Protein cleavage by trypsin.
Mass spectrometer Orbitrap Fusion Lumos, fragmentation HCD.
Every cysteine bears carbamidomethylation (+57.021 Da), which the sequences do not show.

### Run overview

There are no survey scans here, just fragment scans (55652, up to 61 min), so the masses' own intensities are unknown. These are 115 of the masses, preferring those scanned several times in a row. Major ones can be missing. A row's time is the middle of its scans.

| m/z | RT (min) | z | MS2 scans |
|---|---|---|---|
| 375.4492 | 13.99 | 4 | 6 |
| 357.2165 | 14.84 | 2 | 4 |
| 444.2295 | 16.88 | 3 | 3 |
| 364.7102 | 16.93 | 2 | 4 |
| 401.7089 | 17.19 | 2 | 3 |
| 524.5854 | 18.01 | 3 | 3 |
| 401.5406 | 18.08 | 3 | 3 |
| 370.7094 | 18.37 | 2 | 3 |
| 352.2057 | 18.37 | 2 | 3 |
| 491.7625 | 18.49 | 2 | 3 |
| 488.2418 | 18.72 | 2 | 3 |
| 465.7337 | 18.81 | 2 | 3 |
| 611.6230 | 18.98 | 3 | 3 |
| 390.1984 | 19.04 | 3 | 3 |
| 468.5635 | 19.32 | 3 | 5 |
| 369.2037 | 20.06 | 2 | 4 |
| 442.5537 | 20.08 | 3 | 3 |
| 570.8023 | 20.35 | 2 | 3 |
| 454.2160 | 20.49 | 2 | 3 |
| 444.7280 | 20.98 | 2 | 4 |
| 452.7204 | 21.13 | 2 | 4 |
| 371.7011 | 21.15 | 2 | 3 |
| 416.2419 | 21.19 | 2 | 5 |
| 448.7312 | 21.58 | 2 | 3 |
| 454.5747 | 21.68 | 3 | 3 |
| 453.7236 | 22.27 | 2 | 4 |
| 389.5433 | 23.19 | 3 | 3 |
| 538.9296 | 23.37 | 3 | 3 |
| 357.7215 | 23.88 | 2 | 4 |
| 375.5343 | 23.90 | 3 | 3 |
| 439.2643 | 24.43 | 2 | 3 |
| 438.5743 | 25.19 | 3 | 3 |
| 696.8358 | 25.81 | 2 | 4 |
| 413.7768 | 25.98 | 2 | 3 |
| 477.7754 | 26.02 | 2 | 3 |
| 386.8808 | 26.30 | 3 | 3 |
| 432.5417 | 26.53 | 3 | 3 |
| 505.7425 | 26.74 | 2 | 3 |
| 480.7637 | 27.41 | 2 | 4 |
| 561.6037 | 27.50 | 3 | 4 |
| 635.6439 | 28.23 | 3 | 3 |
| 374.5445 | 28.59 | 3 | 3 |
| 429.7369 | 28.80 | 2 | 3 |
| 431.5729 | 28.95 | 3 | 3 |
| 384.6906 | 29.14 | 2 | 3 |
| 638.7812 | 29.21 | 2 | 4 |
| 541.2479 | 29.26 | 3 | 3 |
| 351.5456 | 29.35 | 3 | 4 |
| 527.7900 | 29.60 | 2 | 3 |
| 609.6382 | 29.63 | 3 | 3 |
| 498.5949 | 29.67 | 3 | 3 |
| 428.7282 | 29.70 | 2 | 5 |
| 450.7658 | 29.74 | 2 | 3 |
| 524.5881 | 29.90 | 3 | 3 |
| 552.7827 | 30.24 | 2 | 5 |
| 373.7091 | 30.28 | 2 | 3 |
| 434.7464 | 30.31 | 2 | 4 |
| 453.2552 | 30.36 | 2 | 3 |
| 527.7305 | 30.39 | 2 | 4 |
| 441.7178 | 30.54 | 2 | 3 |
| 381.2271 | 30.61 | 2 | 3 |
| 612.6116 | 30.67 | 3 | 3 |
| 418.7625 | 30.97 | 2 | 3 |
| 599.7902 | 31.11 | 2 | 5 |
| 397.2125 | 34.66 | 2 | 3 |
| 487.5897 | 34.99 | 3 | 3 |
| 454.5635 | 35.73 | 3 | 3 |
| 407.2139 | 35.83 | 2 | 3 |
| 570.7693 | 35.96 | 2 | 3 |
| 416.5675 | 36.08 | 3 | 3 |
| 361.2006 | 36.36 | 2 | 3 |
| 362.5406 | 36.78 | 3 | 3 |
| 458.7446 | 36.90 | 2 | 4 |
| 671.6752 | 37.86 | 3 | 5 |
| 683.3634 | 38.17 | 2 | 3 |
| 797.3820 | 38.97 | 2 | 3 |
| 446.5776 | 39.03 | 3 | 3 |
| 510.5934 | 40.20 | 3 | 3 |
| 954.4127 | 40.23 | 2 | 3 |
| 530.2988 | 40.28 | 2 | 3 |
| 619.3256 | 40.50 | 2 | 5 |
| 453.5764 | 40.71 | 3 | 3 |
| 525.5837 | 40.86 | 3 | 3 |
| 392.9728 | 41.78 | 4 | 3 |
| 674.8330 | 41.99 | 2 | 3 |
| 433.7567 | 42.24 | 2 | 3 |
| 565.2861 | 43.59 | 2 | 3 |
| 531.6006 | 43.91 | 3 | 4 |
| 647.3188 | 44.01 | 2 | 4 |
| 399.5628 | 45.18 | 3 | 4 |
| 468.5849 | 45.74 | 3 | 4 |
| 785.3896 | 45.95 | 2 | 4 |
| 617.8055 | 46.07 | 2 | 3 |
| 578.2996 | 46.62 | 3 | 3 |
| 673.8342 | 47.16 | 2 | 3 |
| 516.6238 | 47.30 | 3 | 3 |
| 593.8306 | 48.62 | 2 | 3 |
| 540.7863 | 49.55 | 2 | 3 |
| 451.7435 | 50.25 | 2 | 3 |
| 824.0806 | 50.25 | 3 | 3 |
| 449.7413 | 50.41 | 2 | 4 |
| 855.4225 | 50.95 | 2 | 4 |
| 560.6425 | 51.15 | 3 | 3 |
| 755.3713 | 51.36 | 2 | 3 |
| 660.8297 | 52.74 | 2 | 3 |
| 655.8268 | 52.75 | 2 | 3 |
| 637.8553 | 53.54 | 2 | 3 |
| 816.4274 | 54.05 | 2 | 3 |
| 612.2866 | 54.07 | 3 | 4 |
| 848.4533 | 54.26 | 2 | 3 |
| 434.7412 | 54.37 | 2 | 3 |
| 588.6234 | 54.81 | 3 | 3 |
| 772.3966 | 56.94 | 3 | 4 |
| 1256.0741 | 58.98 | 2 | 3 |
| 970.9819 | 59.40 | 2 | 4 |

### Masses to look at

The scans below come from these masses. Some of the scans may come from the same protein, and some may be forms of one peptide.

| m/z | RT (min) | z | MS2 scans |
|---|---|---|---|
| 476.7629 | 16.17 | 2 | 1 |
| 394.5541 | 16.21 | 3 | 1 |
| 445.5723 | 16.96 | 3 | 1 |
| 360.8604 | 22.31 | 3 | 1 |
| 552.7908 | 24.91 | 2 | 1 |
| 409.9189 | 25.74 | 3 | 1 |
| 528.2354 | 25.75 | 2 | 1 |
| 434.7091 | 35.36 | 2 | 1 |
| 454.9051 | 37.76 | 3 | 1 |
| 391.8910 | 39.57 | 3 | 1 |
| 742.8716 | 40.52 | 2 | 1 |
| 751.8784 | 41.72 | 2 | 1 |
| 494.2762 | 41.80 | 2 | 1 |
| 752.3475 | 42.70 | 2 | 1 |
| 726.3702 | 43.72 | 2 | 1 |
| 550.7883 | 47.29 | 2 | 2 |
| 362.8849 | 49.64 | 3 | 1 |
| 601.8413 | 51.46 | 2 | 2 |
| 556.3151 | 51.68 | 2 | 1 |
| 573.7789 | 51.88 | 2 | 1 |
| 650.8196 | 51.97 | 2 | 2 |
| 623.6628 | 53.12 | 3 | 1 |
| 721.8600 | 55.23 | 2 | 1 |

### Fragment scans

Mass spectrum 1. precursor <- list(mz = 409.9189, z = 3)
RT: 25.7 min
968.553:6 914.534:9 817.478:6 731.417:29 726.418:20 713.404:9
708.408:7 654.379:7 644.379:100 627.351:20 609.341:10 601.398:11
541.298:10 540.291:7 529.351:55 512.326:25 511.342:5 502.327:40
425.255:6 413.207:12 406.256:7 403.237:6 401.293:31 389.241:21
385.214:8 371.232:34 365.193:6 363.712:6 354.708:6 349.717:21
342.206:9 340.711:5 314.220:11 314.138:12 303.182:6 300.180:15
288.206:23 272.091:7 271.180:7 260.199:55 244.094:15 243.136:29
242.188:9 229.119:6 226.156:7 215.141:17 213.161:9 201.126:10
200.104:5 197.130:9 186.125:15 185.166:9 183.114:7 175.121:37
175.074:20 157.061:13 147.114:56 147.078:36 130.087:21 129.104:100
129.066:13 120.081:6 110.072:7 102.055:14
Interpretation: GKKPSEVIEIK
Chance of being right: 99%
Fragment annotation:
* 129.104 = y1-H2O
* 147.114 = y1
* 260.199 = y2
* 502.327 = y4
* 371.232 = y3-H2O
* 389.241 = y3
* 130.087 = y1-NH3
* 726.418 = b7
* 627.351 = b6
* 186.125 = b2
* 102.055 = immonium E
* 413.207 = int. PSEV
* 314.138 = int. PSE
* 601.398 = y5
* 314.220 = b3
* 609.341 = b6-H2O
* 342.206 = int. EVI
* 242.188 = y2-H2O
* 713.404 = y6-NH3
* 914.534 = y8
* 708.408 = b7-H2O
* 363.712 = b7++
* 968.553 = b9
* 817.478 = y7
* 354.708 = b7-H2O++

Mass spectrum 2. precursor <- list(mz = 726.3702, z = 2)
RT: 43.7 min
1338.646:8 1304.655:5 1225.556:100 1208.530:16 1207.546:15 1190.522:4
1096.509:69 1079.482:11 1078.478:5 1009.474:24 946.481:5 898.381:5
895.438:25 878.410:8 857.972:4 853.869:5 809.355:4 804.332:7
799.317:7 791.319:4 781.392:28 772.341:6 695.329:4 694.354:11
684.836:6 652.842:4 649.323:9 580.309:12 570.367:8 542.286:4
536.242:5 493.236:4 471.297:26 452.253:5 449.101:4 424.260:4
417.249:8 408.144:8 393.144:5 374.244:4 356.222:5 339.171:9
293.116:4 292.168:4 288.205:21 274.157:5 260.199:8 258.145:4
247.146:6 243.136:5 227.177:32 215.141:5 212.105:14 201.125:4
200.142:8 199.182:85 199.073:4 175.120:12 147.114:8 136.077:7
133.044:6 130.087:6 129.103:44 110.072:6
Interpretation: IIESNNSNYELR
Chance of being right: 99%
Fragment annotation:
* 1225.556 = y10
* 199.182 = a2
* 1096.509 = y9
* 227.177 = b2
* 781.392 = y6
* 895.438 = y7
* 1009.474 = y8
* 288.205 = y2
* 1208.530 = y10-NH3
* 1207.546 = y10-H2O
* 175.120 = y1
* 580.309 = y4
* 694.354 = y5
* 1079.482 = y9-NH3
* 417.249 = y3
* 878.410 = y7-NH3
* 1338.646 = y11
* 136.077 = immonium Y
* 215.141 = int. IE-CO
* 356.222 = b3
* 243.136 = int. IE
* 293.116 = int. YE
Probably co-isolated: KYEDICPSTHNM[Oxidation]DVPNIK, charge 3, m/z 726.34; its peaks: y1 147.114, y2 260.199, b2 292.168, y3 374.244, y4 471.297, b4 536.242, y5 570.367, b5 649.323, b6 809.355

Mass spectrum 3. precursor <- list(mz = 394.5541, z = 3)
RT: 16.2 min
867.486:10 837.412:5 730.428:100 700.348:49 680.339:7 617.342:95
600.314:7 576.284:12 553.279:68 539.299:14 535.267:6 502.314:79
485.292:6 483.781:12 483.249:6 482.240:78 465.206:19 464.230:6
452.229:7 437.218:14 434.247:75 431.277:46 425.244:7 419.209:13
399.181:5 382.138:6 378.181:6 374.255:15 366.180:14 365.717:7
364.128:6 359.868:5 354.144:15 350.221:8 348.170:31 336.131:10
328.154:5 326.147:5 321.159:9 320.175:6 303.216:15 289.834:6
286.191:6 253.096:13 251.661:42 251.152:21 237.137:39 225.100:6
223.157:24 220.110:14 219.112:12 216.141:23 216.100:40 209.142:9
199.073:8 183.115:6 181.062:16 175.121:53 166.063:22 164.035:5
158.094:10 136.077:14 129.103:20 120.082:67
Interpretation: SQVHLDAGAKR
Chance of being right: 99%
Fragment annotation:
* 730.428 = y7
* 617.342 = y6
* 502.314 = y5
* 434.247 = y8++
* 175.121 = y1
* 431.277 = y4
* 251.661 = y5++
* 216.100 = b2
* 237.137 = int. VH
* 223.157 = int. HL-CO
* 216.141 = y4++
* 251.152 = int. HL
* 374.255 = y3
* 303.216 = y2
* 539.299 = y10-NH3++
* 366.180 = int. HLD
* 437.218 = int. HLDA
* 483.781 = y9++
* 867.486 = y8
* 158.094 = y1-NH3
* 209.142 = int. VH-CO
* 350.221 = int. VHL
* 199.073 = b2-NH3
* 680.339 = b6
* 600.314 = y6-NH3
* 365.717 = y7++
* 452.229 = b4
* 425.244 = y8-H2O++
* 289.834 = y8+++
* 485.292 = y5-NH3
* 286.191 = y2-NH3

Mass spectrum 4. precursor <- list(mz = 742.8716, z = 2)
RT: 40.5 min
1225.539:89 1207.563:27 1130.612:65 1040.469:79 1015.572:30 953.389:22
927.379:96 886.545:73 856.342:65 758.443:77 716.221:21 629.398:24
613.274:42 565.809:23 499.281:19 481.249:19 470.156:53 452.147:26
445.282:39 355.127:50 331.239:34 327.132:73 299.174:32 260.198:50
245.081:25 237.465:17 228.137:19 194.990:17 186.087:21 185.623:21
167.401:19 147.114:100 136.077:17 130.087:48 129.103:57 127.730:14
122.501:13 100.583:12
Interpretation: AD[Dehydrated]GEDEKEAINAIK
Chance of being right: 65%
Other candidates: ADGE[Dehydrated]DEKEAINAIK (prob. 20%)
The fragments leave the site open.
Fragment annotation (first sequence):
* 147.114 = y1
* 927.379 = b9
* 1225.539 = b12
* 1040.469 = b10
* 758.443 = y7
* 327.132 = a4
* 886.545 = y8
* 1130.612 = y10
* 856.342 = b8
* 129.103 = y1-H2O
* 470.156 = b5
* 260.198 = y2
* 355.127 = b4
* 130.087 = y1-NH3
* 613.274 = b12++
* 445.282 = y4
* 331.239 = y3
* 299.174 = int. AIN
* 1015.572 = y9
* 452.147 = b5-H2O
* 629.398 = y6
* 565.809 = y10++
* 186.087 = int. NA
* 499.281 = y9-H2O++
* 228.137 = int. IN

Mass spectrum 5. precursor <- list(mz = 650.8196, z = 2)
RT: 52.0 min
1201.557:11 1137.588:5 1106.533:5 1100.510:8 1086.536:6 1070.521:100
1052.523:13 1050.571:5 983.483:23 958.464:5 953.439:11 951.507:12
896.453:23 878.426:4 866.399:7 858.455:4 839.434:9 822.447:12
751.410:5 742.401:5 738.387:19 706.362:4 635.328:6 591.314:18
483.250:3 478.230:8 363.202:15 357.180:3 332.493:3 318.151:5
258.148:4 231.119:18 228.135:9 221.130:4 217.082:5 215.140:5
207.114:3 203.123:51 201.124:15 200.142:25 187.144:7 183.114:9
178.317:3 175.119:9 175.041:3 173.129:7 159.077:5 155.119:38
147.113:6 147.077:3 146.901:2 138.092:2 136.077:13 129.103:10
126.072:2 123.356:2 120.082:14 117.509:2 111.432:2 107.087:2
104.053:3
Interpretation: VMSSGTFLDTSR
Chance of being right: 99%
Fragment annotation:
* 1070.521 = y10
* 203.123 = a2
* 896.453 = y8
* 983.483 = y9
* 738.387 = y6
* 231.119 = b2
* 591.314 = y5
* 363.202 = y3
* 120.082 = immonium F
* 1052.523 = y10-H2O
* 1201.557 = y11
* 839.434 = y7
* 175.119 = y1
* 478.230 = y4
* 217.082 = int. DT
* 318.151 = b3
* 159.077 = int. GT
* 104.053 = immonium M

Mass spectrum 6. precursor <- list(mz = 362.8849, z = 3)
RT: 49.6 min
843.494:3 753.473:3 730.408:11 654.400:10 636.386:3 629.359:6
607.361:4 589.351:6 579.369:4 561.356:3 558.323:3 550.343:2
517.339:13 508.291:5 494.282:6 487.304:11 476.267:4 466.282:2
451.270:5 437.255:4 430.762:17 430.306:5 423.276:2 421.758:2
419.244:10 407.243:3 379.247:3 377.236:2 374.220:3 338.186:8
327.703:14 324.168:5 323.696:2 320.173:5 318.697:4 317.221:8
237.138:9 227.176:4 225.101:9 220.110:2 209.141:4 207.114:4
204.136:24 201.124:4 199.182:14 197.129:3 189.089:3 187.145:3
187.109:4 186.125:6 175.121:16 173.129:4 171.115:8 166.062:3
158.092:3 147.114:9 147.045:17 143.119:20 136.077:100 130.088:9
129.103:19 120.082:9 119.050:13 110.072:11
Interpretation: YGIVHSLIGK
Chance of being right: 99%
Fragment annotation:
* 136.077 = immonium Y
* 204.136 = y2
* 143.119 = int. GI-CO
* 129.103 = y1-H2O
* 199.182 = int. LI-CO
* 327.703 = y6++
* 517.339 = y5
* 110.072 = immonium H
* 654.400 = y6
* 147.114 = y1
* 237.138 = int. VH
* 130.088 = y1-NH3
* 225.101 = int. HS
* 338.186 = int. HSL
* 317.221 = y3
* 171.115 = int. GI
* 186.125 = y2-H2O
* 324.168 = int. VHS
* 451.270 = int. HSLI
* 320.173 = b6-H2O++
* 430.306 = y4
* 227.176 = int. LI
* 209.141 = int. VH-CO
* 318.697 = y6-H2O++
* 187.109 = y2-NH3
* 201.124 = int. SL
* 437.255 = int. IVHS
* 173.129 = int. SL-CO
* 636.386 = y6-H2O
* 407.243 = int. GIVH
* 753.473 = y7
* 377.236 = y7++

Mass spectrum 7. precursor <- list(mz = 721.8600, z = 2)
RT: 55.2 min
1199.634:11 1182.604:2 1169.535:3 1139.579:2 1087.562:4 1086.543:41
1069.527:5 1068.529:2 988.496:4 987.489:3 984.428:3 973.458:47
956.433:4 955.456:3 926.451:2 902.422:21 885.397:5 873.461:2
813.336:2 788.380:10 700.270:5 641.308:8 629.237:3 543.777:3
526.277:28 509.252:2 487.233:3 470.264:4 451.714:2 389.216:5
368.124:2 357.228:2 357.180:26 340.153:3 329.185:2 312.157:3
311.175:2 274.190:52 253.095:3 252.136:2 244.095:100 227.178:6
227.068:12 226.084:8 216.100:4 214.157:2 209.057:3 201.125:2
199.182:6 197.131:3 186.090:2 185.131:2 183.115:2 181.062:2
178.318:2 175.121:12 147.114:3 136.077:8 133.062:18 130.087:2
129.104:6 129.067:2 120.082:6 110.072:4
Interpretation: DQILANFDHDVR
Chance of being right: 99%
Fragment annotation:
* 244.095 = b2
* 274.190 = y2
* 973.458 = y8
* 1086.543 = y9
* 526.277 = y4
* 357.180 = b3
* 902.422 = y7
* 175.121 = y1
* 227.068 = b2-NH3
* 1199.634 = y10
* 788.380 = y6
* 226.084 = b2-H2O
* 641.308 = y5
* 199.182 = int. IL-CO
* 120.082 = immonium F
* 227.178 = int. IL
* 885.397 = y7-NH3
* 389.216 = y3
* 216.100 = a2
* 110.072 = immonium H
* 956.433 = y8-NH3
* 470.264 = b4
* 543.777 = y9++
* 487.233 = y8++
* 253.095 = int. DH
* 340.153 = b3-NH3
* 955.456 = y8-H2O
* 1169.535 = b10
* 368.124 = int. DHD
* 1182.604 = y10-NH3
* 185.131 = int. LA
* 1068.529 = y9-H2O
* 451.714 = y7++
* 329.185 = a3
* 509.252 = y4-NH3
* 186.090 = int. AN

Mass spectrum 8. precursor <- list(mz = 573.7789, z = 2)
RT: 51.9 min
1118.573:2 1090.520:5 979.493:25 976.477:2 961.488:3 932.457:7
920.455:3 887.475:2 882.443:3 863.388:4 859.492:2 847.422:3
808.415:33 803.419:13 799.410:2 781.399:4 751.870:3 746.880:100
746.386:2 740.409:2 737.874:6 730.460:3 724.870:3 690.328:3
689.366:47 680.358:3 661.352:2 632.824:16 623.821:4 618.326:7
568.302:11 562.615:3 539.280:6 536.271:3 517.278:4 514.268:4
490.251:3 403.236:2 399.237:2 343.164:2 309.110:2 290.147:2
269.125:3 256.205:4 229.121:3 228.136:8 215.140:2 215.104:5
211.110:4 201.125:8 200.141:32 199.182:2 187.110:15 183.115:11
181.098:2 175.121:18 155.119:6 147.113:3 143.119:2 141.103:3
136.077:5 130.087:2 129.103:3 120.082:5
Interpretation: DVEINNWEK
Chance of being right: 90%
Fragment annotation:
* 187.110 = a2
* 803.419 = y6
* 932.457 = y7
* 215.104 = b2
* 690.328 = y5
* 129.103 = y1-H2O
* 147.113 = y1
* 130.087 = y1-NH3

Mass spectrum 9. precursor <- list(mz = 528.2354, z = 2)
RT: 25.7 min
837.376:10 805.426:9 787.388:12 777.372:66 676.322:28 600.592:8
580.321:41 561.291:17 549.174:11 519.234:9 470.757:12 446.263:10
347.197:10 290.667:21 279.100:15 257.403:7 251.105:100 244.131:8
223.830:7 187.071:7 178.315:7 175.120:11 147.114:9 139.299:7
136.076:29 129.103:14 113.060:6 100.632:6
Interpretation: DYTDDVAEK
Chance of being right: 99%
Fragment annotation:
* 251.105 = a2
* 777.372 = y7
* 136.076 = immonium Y
* 676.322 = y6
* 561.291 = y5
* 279.100 = b2
* 129.103 = y1-H2O
* 347.197 = y3
* 446.263 = y4
* 147.114 = y1
* 519.234 = parent-H2O++

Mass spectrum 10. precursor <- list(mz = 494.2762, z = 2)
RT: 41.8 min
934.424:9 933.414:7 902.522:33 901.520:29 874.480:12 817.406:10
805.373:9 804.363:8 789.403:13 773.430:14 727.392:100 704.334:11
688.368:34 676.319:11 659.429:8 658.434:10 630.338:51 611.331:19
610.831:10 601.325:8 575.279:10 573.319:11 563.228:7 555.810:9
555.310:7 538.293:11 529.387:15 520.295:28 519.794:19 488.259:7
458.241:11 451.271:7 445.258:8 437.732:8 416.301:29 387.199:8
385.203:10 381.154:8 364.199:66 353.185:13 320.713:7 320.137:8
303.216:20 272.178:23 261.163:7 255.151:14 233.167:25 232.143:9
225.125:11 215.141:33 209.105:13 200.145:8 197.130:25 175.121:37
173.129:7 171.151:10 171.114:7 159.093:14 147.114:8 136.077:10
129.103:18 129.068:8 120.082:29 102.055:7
Interpretation: IFPGQNVGR
Chance of being right: 99%
Fragment annotation:
* 727.392 = y7
* 364.199 = y7++
* 630.338 = y6
* 175.121 = y1
* 120.082 = immonium F
* 233.167 = a2
* 573.319 = y5
* 232.143 = y2
* 445.258 = y4
* 437.732 = y8++
* 261.163 = b2
Probably co-isolated: ELQAHGADELLKR, charge 3, m/z 493.94; its peaks: y2 303.216, y3 416.301, y4 529.387, y5 658.434, y8 901.520

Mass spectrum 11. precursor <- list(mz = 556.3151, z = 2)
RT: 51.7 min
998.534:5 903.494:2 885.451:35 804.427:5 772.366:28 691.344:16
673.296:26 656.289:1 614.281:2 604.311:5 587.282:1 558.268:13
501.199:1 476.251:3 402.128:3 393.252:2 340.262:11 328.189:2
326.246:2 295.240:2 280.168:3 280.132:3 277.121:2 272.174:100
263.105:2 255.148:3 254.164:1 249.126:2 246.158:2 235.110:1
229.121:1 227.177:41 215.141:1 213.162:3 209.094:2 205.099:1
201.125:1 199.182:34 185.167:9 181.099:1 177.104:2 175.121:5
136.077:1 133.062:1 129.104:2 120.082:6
Interpretation: ILLVDGNDPR
Chance of being right: 99%
Fragment annotation:
* 272.174 = y2
* 227.177 = b2
* 885.451 = y8
* 199.182 = a2
* 772.366 = y7
* 673.296 = y6
* 558.268 = y5
* 340.262 = b3
* 185.167 = int. LV-CO
* 998.534 = y9
* 175.121 = y1
* 213.162 = int. LV
* 255.148 = y2-NH3
* 402.128 = int. DGND
* 328.189 = int. LVD
* 326.246 = int. LLV
* 254.164 = y2-H2O

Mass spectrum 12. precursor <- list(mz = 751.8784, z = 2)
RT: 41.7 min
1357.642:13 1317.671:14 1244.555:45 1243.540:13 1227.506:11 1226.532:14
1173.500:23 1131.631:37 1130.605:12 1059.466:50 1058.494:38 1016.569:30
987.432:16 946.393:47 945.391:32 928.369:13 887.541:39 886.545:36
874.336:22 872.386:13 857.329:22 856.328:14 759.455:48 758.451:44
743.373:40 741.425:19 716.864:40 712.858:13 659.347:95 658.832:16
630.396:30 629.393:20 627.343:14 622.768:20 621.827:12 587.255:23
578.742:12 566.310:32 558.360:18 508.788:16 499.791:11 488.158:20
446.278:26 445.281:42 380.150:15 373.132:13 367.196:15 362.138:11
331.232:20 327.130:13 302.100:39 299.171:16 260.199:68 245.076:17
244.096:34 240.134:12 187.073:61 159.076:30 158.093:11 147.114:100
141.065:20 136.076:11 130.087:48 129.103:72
Interpretation: ADGEDEKEAINAIK
Chance of being right: 99%
Fragment annotation:
* 147.114 = y1
* 129.103 = y1-H2O
* 260.199 = y2
* 187.073 = b2
* 130.087 = y1-NH3
* 758.451 = y7
* 445.281 = y4
* 302.100 = int. DGE
* 887.541 = y8 M+1
* 886.545 = y8
* 244.096 = b3
* 945.391 = b9
* 159.076 = a2
* 874.336 = b8
* 857.329 = b8-NH3
* 331.232 = y3
* 629.393 = y6
* 488.158 = b5
* 741.425 = y7-NH3
* 558.360 = y5
* 245.076 = int. ED
* 658.832 = y12++
* 299.171 = int. AIN
* 1226.532 = b12-NH3
* 856.328 = b8-H2O
* 373.132 = b4
* 1243.540 = b12
* 928.369 = b9-NH3
* 621.827 = y11-NH3++
* 1130.605 = y10

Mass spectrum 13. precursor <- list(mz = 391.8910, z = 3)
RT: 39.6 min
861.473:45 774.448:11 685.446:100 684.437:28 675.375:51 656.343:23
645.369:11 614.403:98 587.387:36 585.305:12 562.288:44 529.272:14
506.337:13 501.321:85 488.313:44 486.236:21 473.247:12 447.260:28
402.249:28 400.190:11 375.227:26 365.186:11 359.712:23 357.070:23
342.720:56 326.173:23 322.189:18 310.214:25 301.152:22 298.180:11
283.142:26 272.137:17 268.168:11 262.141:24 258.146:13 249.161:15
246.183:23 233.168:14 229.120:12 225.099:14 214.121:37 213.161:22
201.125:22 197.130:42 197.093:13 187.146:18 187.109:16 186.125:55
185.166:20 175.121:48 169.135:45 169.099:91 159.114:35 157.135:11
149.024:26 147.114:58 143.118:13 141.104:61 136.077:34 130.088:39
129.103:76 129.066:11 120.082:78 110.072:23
Interpretation: VNVSVLDGKDK
Chance of being right: 99%
Fragment annotation:
* 129.103 = y1-H2O
* 147.114 = y1
* 186.125 = a2
* 675.375 = y6
* 861.473 = y8
* 562.288 = y5
* 130.088 = y1-NH3
* 214.121 = b2
* 447.260 = y4
* 283.142 = int. NVS-H2O
* 262.141 = y2
* 301.152 = int. NVS
* 187.109 = y3-NH3++
* 197.093 = b2-NH3
* 774.448 = y7

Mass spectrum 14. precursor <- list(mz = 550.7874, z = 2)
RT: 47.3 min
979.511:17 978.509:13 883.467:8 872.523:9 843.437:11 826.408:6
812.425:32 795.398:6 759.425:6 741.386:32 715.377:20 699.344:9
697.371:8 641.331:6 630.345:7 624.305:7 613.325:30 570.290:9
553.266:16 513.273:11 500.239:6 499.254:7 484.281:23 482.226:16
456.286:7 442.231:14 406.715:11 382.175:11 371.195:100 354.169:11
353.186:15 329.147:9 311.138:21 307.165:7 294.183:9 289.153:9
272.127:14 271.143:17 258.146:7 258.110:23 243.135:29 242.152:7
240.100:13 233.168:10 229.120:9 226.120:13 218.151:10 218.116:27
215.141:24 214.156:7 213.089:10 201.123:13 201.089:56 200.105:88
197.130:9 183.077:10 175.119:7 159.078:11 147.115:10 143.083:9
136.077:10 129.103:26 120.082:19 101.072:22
Interpretation: LEQIEQAAQA
Chance of being right: 99%
Fragment annotation:
* 371.195 = b3
* 200.105 = y2-H2O
* 201.089 = y2-NH3
* 812.425 = b7
* 741.386 = b6
* 613.325 = b5
* 243.135 = b2
* 218.116 = y2
* 215.141 = a2
* 484.281 = b4
* 101.072 = immonium Q
* 311.138 = int. EQA-H2O
* 271.143 = y3-H2O
* 353.186 = b3-H2O
* 272.127 = y3-NH3
* 442.231 = int. IEQA
* 354.169 = b3-NH3
* 329.147 = int. EQA
* 289.153 = y3
* 883.467 = b8
* 456.286 = a4
* 499.254 = int. QIEQ
* 795.398 = b7-NH3
* 500.239 = int. EQIE

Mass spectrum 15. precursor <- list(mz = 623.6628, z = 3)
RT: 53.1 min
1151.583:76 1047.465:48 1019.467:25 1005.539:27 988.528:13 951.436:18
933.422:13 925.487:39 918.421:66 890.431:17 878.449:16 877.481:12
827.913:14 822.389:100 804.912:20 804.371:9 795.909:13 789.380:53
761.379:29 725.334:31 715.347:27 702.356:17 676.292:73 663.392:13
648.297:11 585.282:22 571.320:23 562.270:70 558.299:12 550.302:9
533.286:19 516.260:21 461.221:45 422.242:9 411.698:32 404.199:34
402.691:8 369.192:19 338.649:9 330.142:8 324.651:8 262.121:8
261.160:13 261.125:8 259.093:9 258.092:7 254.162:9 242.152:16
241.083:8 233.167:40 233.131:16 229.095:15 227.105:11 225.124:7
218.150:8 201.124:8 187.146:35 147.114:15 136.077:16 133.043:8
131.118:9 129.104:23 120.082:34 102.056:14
Interpretation: IFNNTKPEPLGFNSYK
Chance of being right: 90%
Fragment annotation:
* 1151.583 = y10
* 233.167 = a2
* 925.487 = y8
* 120.082 = immonium F
* 715.347 = y6
* 129.104 = y1-H2O
* 804.912 = y14++
* 136.077 = immonium Y
* 878.449 = y15++
* 147.114 = y1
* 102.056 = immonium E
* 795.909 = y14-H2O++
* 261.160 = b2
* 330.142 = int. NNT

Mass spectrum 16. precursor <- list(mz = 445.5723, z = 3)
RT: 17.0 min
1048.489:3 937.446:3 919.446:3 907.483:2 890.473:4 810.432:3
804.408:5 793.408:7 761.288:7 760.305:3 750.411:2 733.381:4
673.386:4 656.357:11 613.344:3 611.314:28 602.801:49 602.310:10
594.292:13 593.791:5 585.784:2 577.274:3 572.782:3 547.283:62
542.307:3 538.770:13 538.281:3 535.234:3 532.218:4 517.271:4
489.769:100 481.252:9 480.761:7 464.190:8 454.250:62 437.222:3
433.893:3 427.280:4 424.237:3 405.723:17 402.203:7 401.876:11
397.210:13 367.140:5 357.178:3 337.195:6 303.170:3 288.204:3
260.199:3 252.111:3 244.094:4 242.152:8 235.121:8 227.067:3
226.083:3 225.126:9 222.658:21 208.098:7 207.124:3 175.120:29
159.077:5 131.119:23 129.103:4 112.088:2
Interpretation: LQDAPHNDLRR
Chance of being right: 99%
Fragment annotation:
* 489.769 = y8++
* 454.250 = y7++
* 547.283 = y9++
* 602.801 = y10-NH3++
* 175.120 = y1
* 611.314 = y10++
* 222.658 = y3++
* 405.723 = y6++
* 397.210 = y6-NH3++
* 538.770 = y9-NH3++
* 656.357 = y5-NH3
* 602.310 = y10-H2O++
* 225.126 = b2-NH3
* 481.252 = y8-NH3++
* 242.152 = b2
* 464.190 = int. PHND
* 235.121 = int. PH
* 480.761 = y8-H2O++
* 793.408 = y6-NH3
* 337.195 = y5++
* 367.140 = int. HND
* 427.280 = y3-NH3
* 673.386 = y5
* 244.094 = int. QD
* 890.473 = y7-NH3
* 733.381 = int. PHNDLR
* 207.124 = int. PH-CO
* 538.281 = y9-H2O++
* 357.178 = b3
* 577.274 = int. PHNDL
* 810.432 = y6
* 542.307 = y4-NH3
* 252.111 = int. HN
* 907.483 = y7
* 112.088 = immonium R-NH3

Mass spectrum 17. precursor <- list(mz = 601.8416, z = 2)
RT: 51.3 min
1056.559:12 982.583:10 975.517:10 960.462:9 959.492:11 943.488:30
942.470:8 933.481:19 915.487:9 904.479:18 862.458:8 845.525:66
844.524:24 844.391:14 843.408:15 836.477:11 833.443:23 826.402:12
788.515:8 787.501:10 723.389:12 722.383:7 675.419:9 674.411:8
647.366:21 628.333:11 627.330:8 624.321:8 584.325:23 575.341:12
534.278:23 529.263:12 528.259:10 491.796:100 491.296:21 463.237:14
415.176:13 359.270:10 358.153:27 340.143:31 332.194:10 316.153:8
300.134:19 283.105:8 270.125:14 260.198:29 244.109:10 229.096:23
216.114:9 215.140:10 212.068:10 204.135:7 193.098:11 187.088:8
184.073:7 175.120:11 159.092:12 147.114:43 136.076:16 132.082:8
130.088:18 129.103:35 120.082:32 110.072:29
Interpretation: GYHGLVSEVLK at M+1
Chance of being right: 99%
Fragment annotation:
* 491.796 = y9++ M+1
* 845.525 = y8 M+1
* 147.114 = y1
* 129.103 = y1-H2O
* 340.143 = b3-H2O
* 260.198 = y2
* 110.072 = immonium H
* 358.153 = b3
* 844.524 = y8
* 491.296 = y9++
* 130.088 = y1-NH3
* 136.076 = immonium Y
* 843.408 = b8
* 415.176 = b4
* 529.263 = b5 M+1
* 575.341 = y5
* 193.098 = a2
* 628.333 = b6 M+1
* 787.501 = y7
* 528.259 = b5
* 359.270 = y3
* 675.419 = y6 M+1
* 627.330 = b6
* 942.470 = b9
* 316.153 = int. VSE
* 674.411 = y6

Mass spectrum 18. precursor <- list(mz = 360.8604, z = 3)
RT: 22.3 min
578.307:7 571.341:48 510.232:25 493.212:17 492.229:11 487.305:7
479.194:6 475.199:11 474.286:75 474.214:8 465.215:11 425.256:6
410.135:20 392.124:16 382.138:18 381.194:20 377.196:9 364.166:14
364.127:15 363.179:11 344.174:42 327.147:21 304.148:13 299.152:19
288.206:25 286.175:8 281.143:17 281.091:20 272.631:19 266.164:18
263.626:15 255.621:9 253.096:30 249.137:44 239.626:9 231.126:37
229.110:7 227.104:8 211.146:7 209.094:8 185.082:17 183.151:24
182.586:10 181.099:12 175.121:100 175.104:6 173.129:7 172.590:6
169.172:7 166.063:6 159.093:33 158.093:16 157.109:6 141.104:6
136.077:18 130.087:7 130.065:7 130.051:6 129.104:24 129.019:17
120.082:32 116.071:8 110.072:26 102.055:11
Interpretation: KHDEPIWR
Chance of being right: 99%
Fragment annotation:
* 175.121 = y1
* 474.286 = y3
* 571.341 = y4
* 249.137 = b2-NH3
* 344.174 = y2-NH3
* 159.093 = immonium W
* 253.096 = int. HD
* 110.072 = immonium H
* 510.232 = b4
* 183.151 = int. PI-CO
* 381.194 = b3
* 266.164 = b2
* 382.138 = int. HDE
* 493.212 = b4-NH3
* 158.093 = y1-NH3
* 364.127 = int. HDE-H2O
* 364.166 = b3-NH3
* 304.148 = b5++
* 492.229 = b4-H2O
* 102.055 = immonium E
* 363.179 = b3-H2O
* 182.586 = b3-NH3++
* 255.621 = b4++
* 227.104 = int. EP
* 209.094 = int. EP-H2O
* 286.175 = y4++
* 211.146 = int. PI
* 172.590 = y2-NH3++
* 479.194 = int. HDEP
* 157.109 = y1-H2O

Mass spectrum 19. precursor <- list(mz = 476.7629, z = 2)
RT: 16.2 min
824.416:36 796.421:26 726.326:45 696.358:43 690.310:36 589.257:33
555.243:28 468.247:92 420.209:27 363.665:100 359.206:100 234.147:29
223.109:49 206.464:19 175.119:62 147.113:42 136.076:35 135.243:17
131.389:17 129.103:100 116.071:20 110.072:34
Interpretation: KQLDAYSK
Chance of being right: 99%
Fragment annotation:
* 129.103 = y1-H2O
* 468.247 = y4
* 696.358 = y6
* 147.113 = y1
* 824.416 = y7
* 136.076 = immonium Y
* 234.147 = y2

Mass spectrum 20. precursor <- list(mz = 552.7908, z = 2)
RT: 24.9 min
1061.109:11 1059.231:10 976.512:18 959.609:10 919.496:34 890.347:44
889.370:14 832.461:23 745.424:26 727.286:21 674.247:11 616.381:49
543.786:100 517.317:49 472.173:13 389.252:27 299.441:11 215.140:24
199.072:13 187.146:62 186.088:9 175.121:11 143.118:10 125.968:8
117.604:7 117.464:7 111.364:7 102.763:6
Interpretation: QGSSEVQTLR
Chance of being right: 99%
Fragment annotation:
* 543.786 = parent-H2O++
* 187.146 = int. TL-CO
* 517.317 = y4
* 616.381 = y5
* 919.496 = y8
* 389.252 = y3
* 745.424 = y6
* 215.140 = int. TL
* 832.461 = y7
* 976.512 = y9
* 472.173 = b5-NH3
* 175.121 = y1
* 186.088 = b2

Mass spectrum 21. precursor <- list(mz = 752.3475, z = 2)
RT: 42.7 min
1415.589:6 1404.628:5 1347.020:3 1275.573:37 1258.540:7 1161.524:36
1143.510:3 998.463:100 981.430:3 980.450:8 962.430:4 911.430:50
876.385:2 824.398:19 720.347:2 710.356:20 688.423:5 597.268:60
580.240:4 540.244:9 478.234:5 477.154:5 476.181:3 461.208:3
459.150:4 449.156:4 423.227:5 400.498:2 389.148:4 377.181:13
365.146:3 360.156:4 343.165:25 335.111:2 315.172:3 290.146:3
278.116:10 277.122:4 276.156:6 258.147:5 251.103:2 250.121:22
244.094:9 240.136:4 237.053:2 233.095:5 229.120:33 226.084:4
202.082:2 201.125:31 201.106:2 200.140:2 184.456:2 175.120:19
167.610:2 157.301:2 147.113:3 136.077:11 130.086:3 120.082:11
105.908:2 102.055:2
Interpretation: VENYSSNIGYSDR
Chance of being right: 99%
Fragment annotation:
* 998.463 = y9
* 597.268 = y5
* 911.430 = y8
* 1275.573 = y11
* 1161.524 = y10
* 229.120 = b2
* 201.125 = a2
* 343.165 = b3
* 250.121 = int. NY-CO
* 710.356 = y6
* 824.398 = y7
* 175.120 = y1
* 377.181 = y3
* 136.077 = immonium Y
* 278.116 = int. NY
* 244.094 = int. EN
* 540.244 = y4
* 980.450 = y9-H2O
* 1258.540 = y11-NH3
* 1404.628 = y12
* 233.095 = int. YS-H2O
* 580.240 = y5-NH3
* 226.084 = int. EN-H2O
* 360.156 = y3-NH3
* 1143.510 = y10-H2O
* 981.430 = y9-NH3
* 365.146 = int. NYS
* 290.146 = y2
* 315.172 = a3
* 102.055 = immonium E
* 251.103 = int. YS
* 202.082 = int. SN

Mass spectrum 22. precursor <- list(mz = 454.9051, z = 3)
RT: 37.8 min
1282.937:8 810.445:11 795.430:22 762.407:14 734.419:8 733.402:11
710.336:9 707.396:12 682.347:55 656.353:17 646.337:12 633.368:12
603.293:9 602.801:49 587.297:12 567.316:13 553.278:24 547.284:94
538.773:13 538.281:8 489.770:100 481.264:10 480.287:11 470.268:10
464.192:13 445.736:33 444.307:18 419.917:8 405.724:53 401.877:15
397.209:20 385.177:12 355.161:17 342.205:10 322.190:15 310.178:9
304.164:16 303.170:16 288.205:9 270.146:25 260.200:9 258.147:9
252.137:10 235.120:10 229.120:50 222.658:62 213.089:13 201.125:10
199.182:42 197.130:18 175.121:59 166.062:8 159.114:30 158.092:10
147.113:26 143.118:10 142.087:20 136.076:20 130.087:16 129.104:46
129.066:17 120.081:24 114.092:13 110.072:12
Compared with scan 16, this peptide measures about 28.00 Da heavier. The peaks in common include scan 16's y1, y3++, y6, y6++, y8++ and y9++. Moved by the same mass: scan 16's b2 to 270.146, b3 to 385.177.
Interpretation: [Formyl]-LQDAPHNDLRR
Chance of being right: 90%
Fragment annotation:
* 489.770 = y8++
* 547.284 = y9++
* 222.658 = y3++
* 175.121 = y1
* 405.724 = y6++
* 229.120 = int. DL
* 602.801 = y10-NH3++
* 445.736 = y7-NH3++
* 270.146 = b2
* 142.087 = b1
* 397.209 = y6-NH3++
* 444.307 = y3
* 656.353 = y5-NH3
* 114.092 = a1
* 538.773 = y9-NH3++
* 464.192 = int. PHND
* 110.072 = immonium H
* 385.177 = b3
* 810.445 = y6
* 235.120 = int. PH
* 252.137 = b2-H2O
* 201.125 = int. DL-CO
* 158.092 = y1-NH3
* 538.281 = y9-H2O++

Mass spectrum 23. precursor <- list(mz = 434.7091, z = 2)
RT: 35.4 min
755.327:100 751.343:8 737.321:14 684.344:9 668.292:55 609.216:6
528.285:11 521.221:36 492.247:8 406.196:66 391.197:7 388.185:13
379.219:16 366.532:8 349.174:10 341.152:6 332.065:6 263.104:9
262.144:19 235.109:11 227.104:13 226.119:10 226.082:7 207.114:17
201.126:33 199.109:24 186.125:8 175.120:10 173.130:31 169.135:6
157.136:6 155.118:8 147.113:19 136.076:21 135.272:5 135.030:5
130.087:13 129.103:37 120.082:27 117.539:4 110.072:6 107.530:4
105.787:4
Interpretation: ISFDGSDK
Chance of being right: 99%
Fragment annotation:
* 755.327 = y7
* 406.196 = y4
* 668.292 = y6
* 129.103 = y1-H2O
* 521.221 = y5
* 201.126 = b2
* 173.130 = a2
* 120.082 = immonium F
* 147.113 = y1
* 262.144 = y2
* 207.114 = int. SF-CO
* 737.321 = y7-H2O
* 130.087 = y1-NH3
* 388.185 = y4-H2O
* 235.109 = int. SF
* 349.174 = y3
* 263.104 = int. FD

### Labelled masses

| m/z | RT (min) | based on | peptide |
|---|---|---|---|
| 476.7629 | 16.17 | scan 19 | KQLDAYSK |
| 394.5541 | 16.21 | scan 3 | SQVHLDAGAKR |
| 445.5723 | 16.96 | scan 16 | LQDAPHNDLRR |
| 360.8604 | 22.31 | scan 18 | KHDEPIWR |
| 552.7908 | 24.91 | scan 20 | QGSSEVQTLR |
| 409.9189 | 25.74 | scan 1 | GKKPSEVIEIK |
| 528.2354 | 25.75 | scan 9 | DYTDDVAEK |
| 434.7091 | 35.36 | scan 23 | ISFDGSDK |
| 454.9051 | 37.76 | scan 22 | [Formyl]-LQDAPHNDLRR |
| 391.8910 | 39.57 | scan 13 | VNVSVLDGKDK |
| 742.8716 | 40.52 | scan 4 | AD[Dehydrated]GEDEKEAINAIK (site uncertain) |
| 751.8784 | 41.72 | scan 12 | ADGEDEKEAINAIK |
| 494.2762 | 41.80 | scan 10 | IFPGQNVGR |
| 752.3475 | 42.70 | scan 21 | VENYSSNIGYSDR |
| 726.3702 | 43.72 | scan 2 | IIESNNSNYELR |
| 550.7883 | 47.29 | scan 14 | LEQIEQAAQA |
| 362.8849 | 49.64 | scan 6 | YGIVHSLIGK |
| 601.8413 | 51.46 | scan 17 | GYHGLVSEVLK at M+1 |
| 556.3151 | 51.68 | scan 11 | ILLVDGNDPR |
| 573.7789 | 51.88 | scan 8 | DVEINNWEK |
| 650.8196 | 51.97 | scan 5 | VMSSGTFLDTSR |
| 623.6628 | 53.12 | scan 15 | IFNNTKPEPLGFNSYK |
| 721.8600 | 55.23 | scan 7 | DQILANFDHDVR |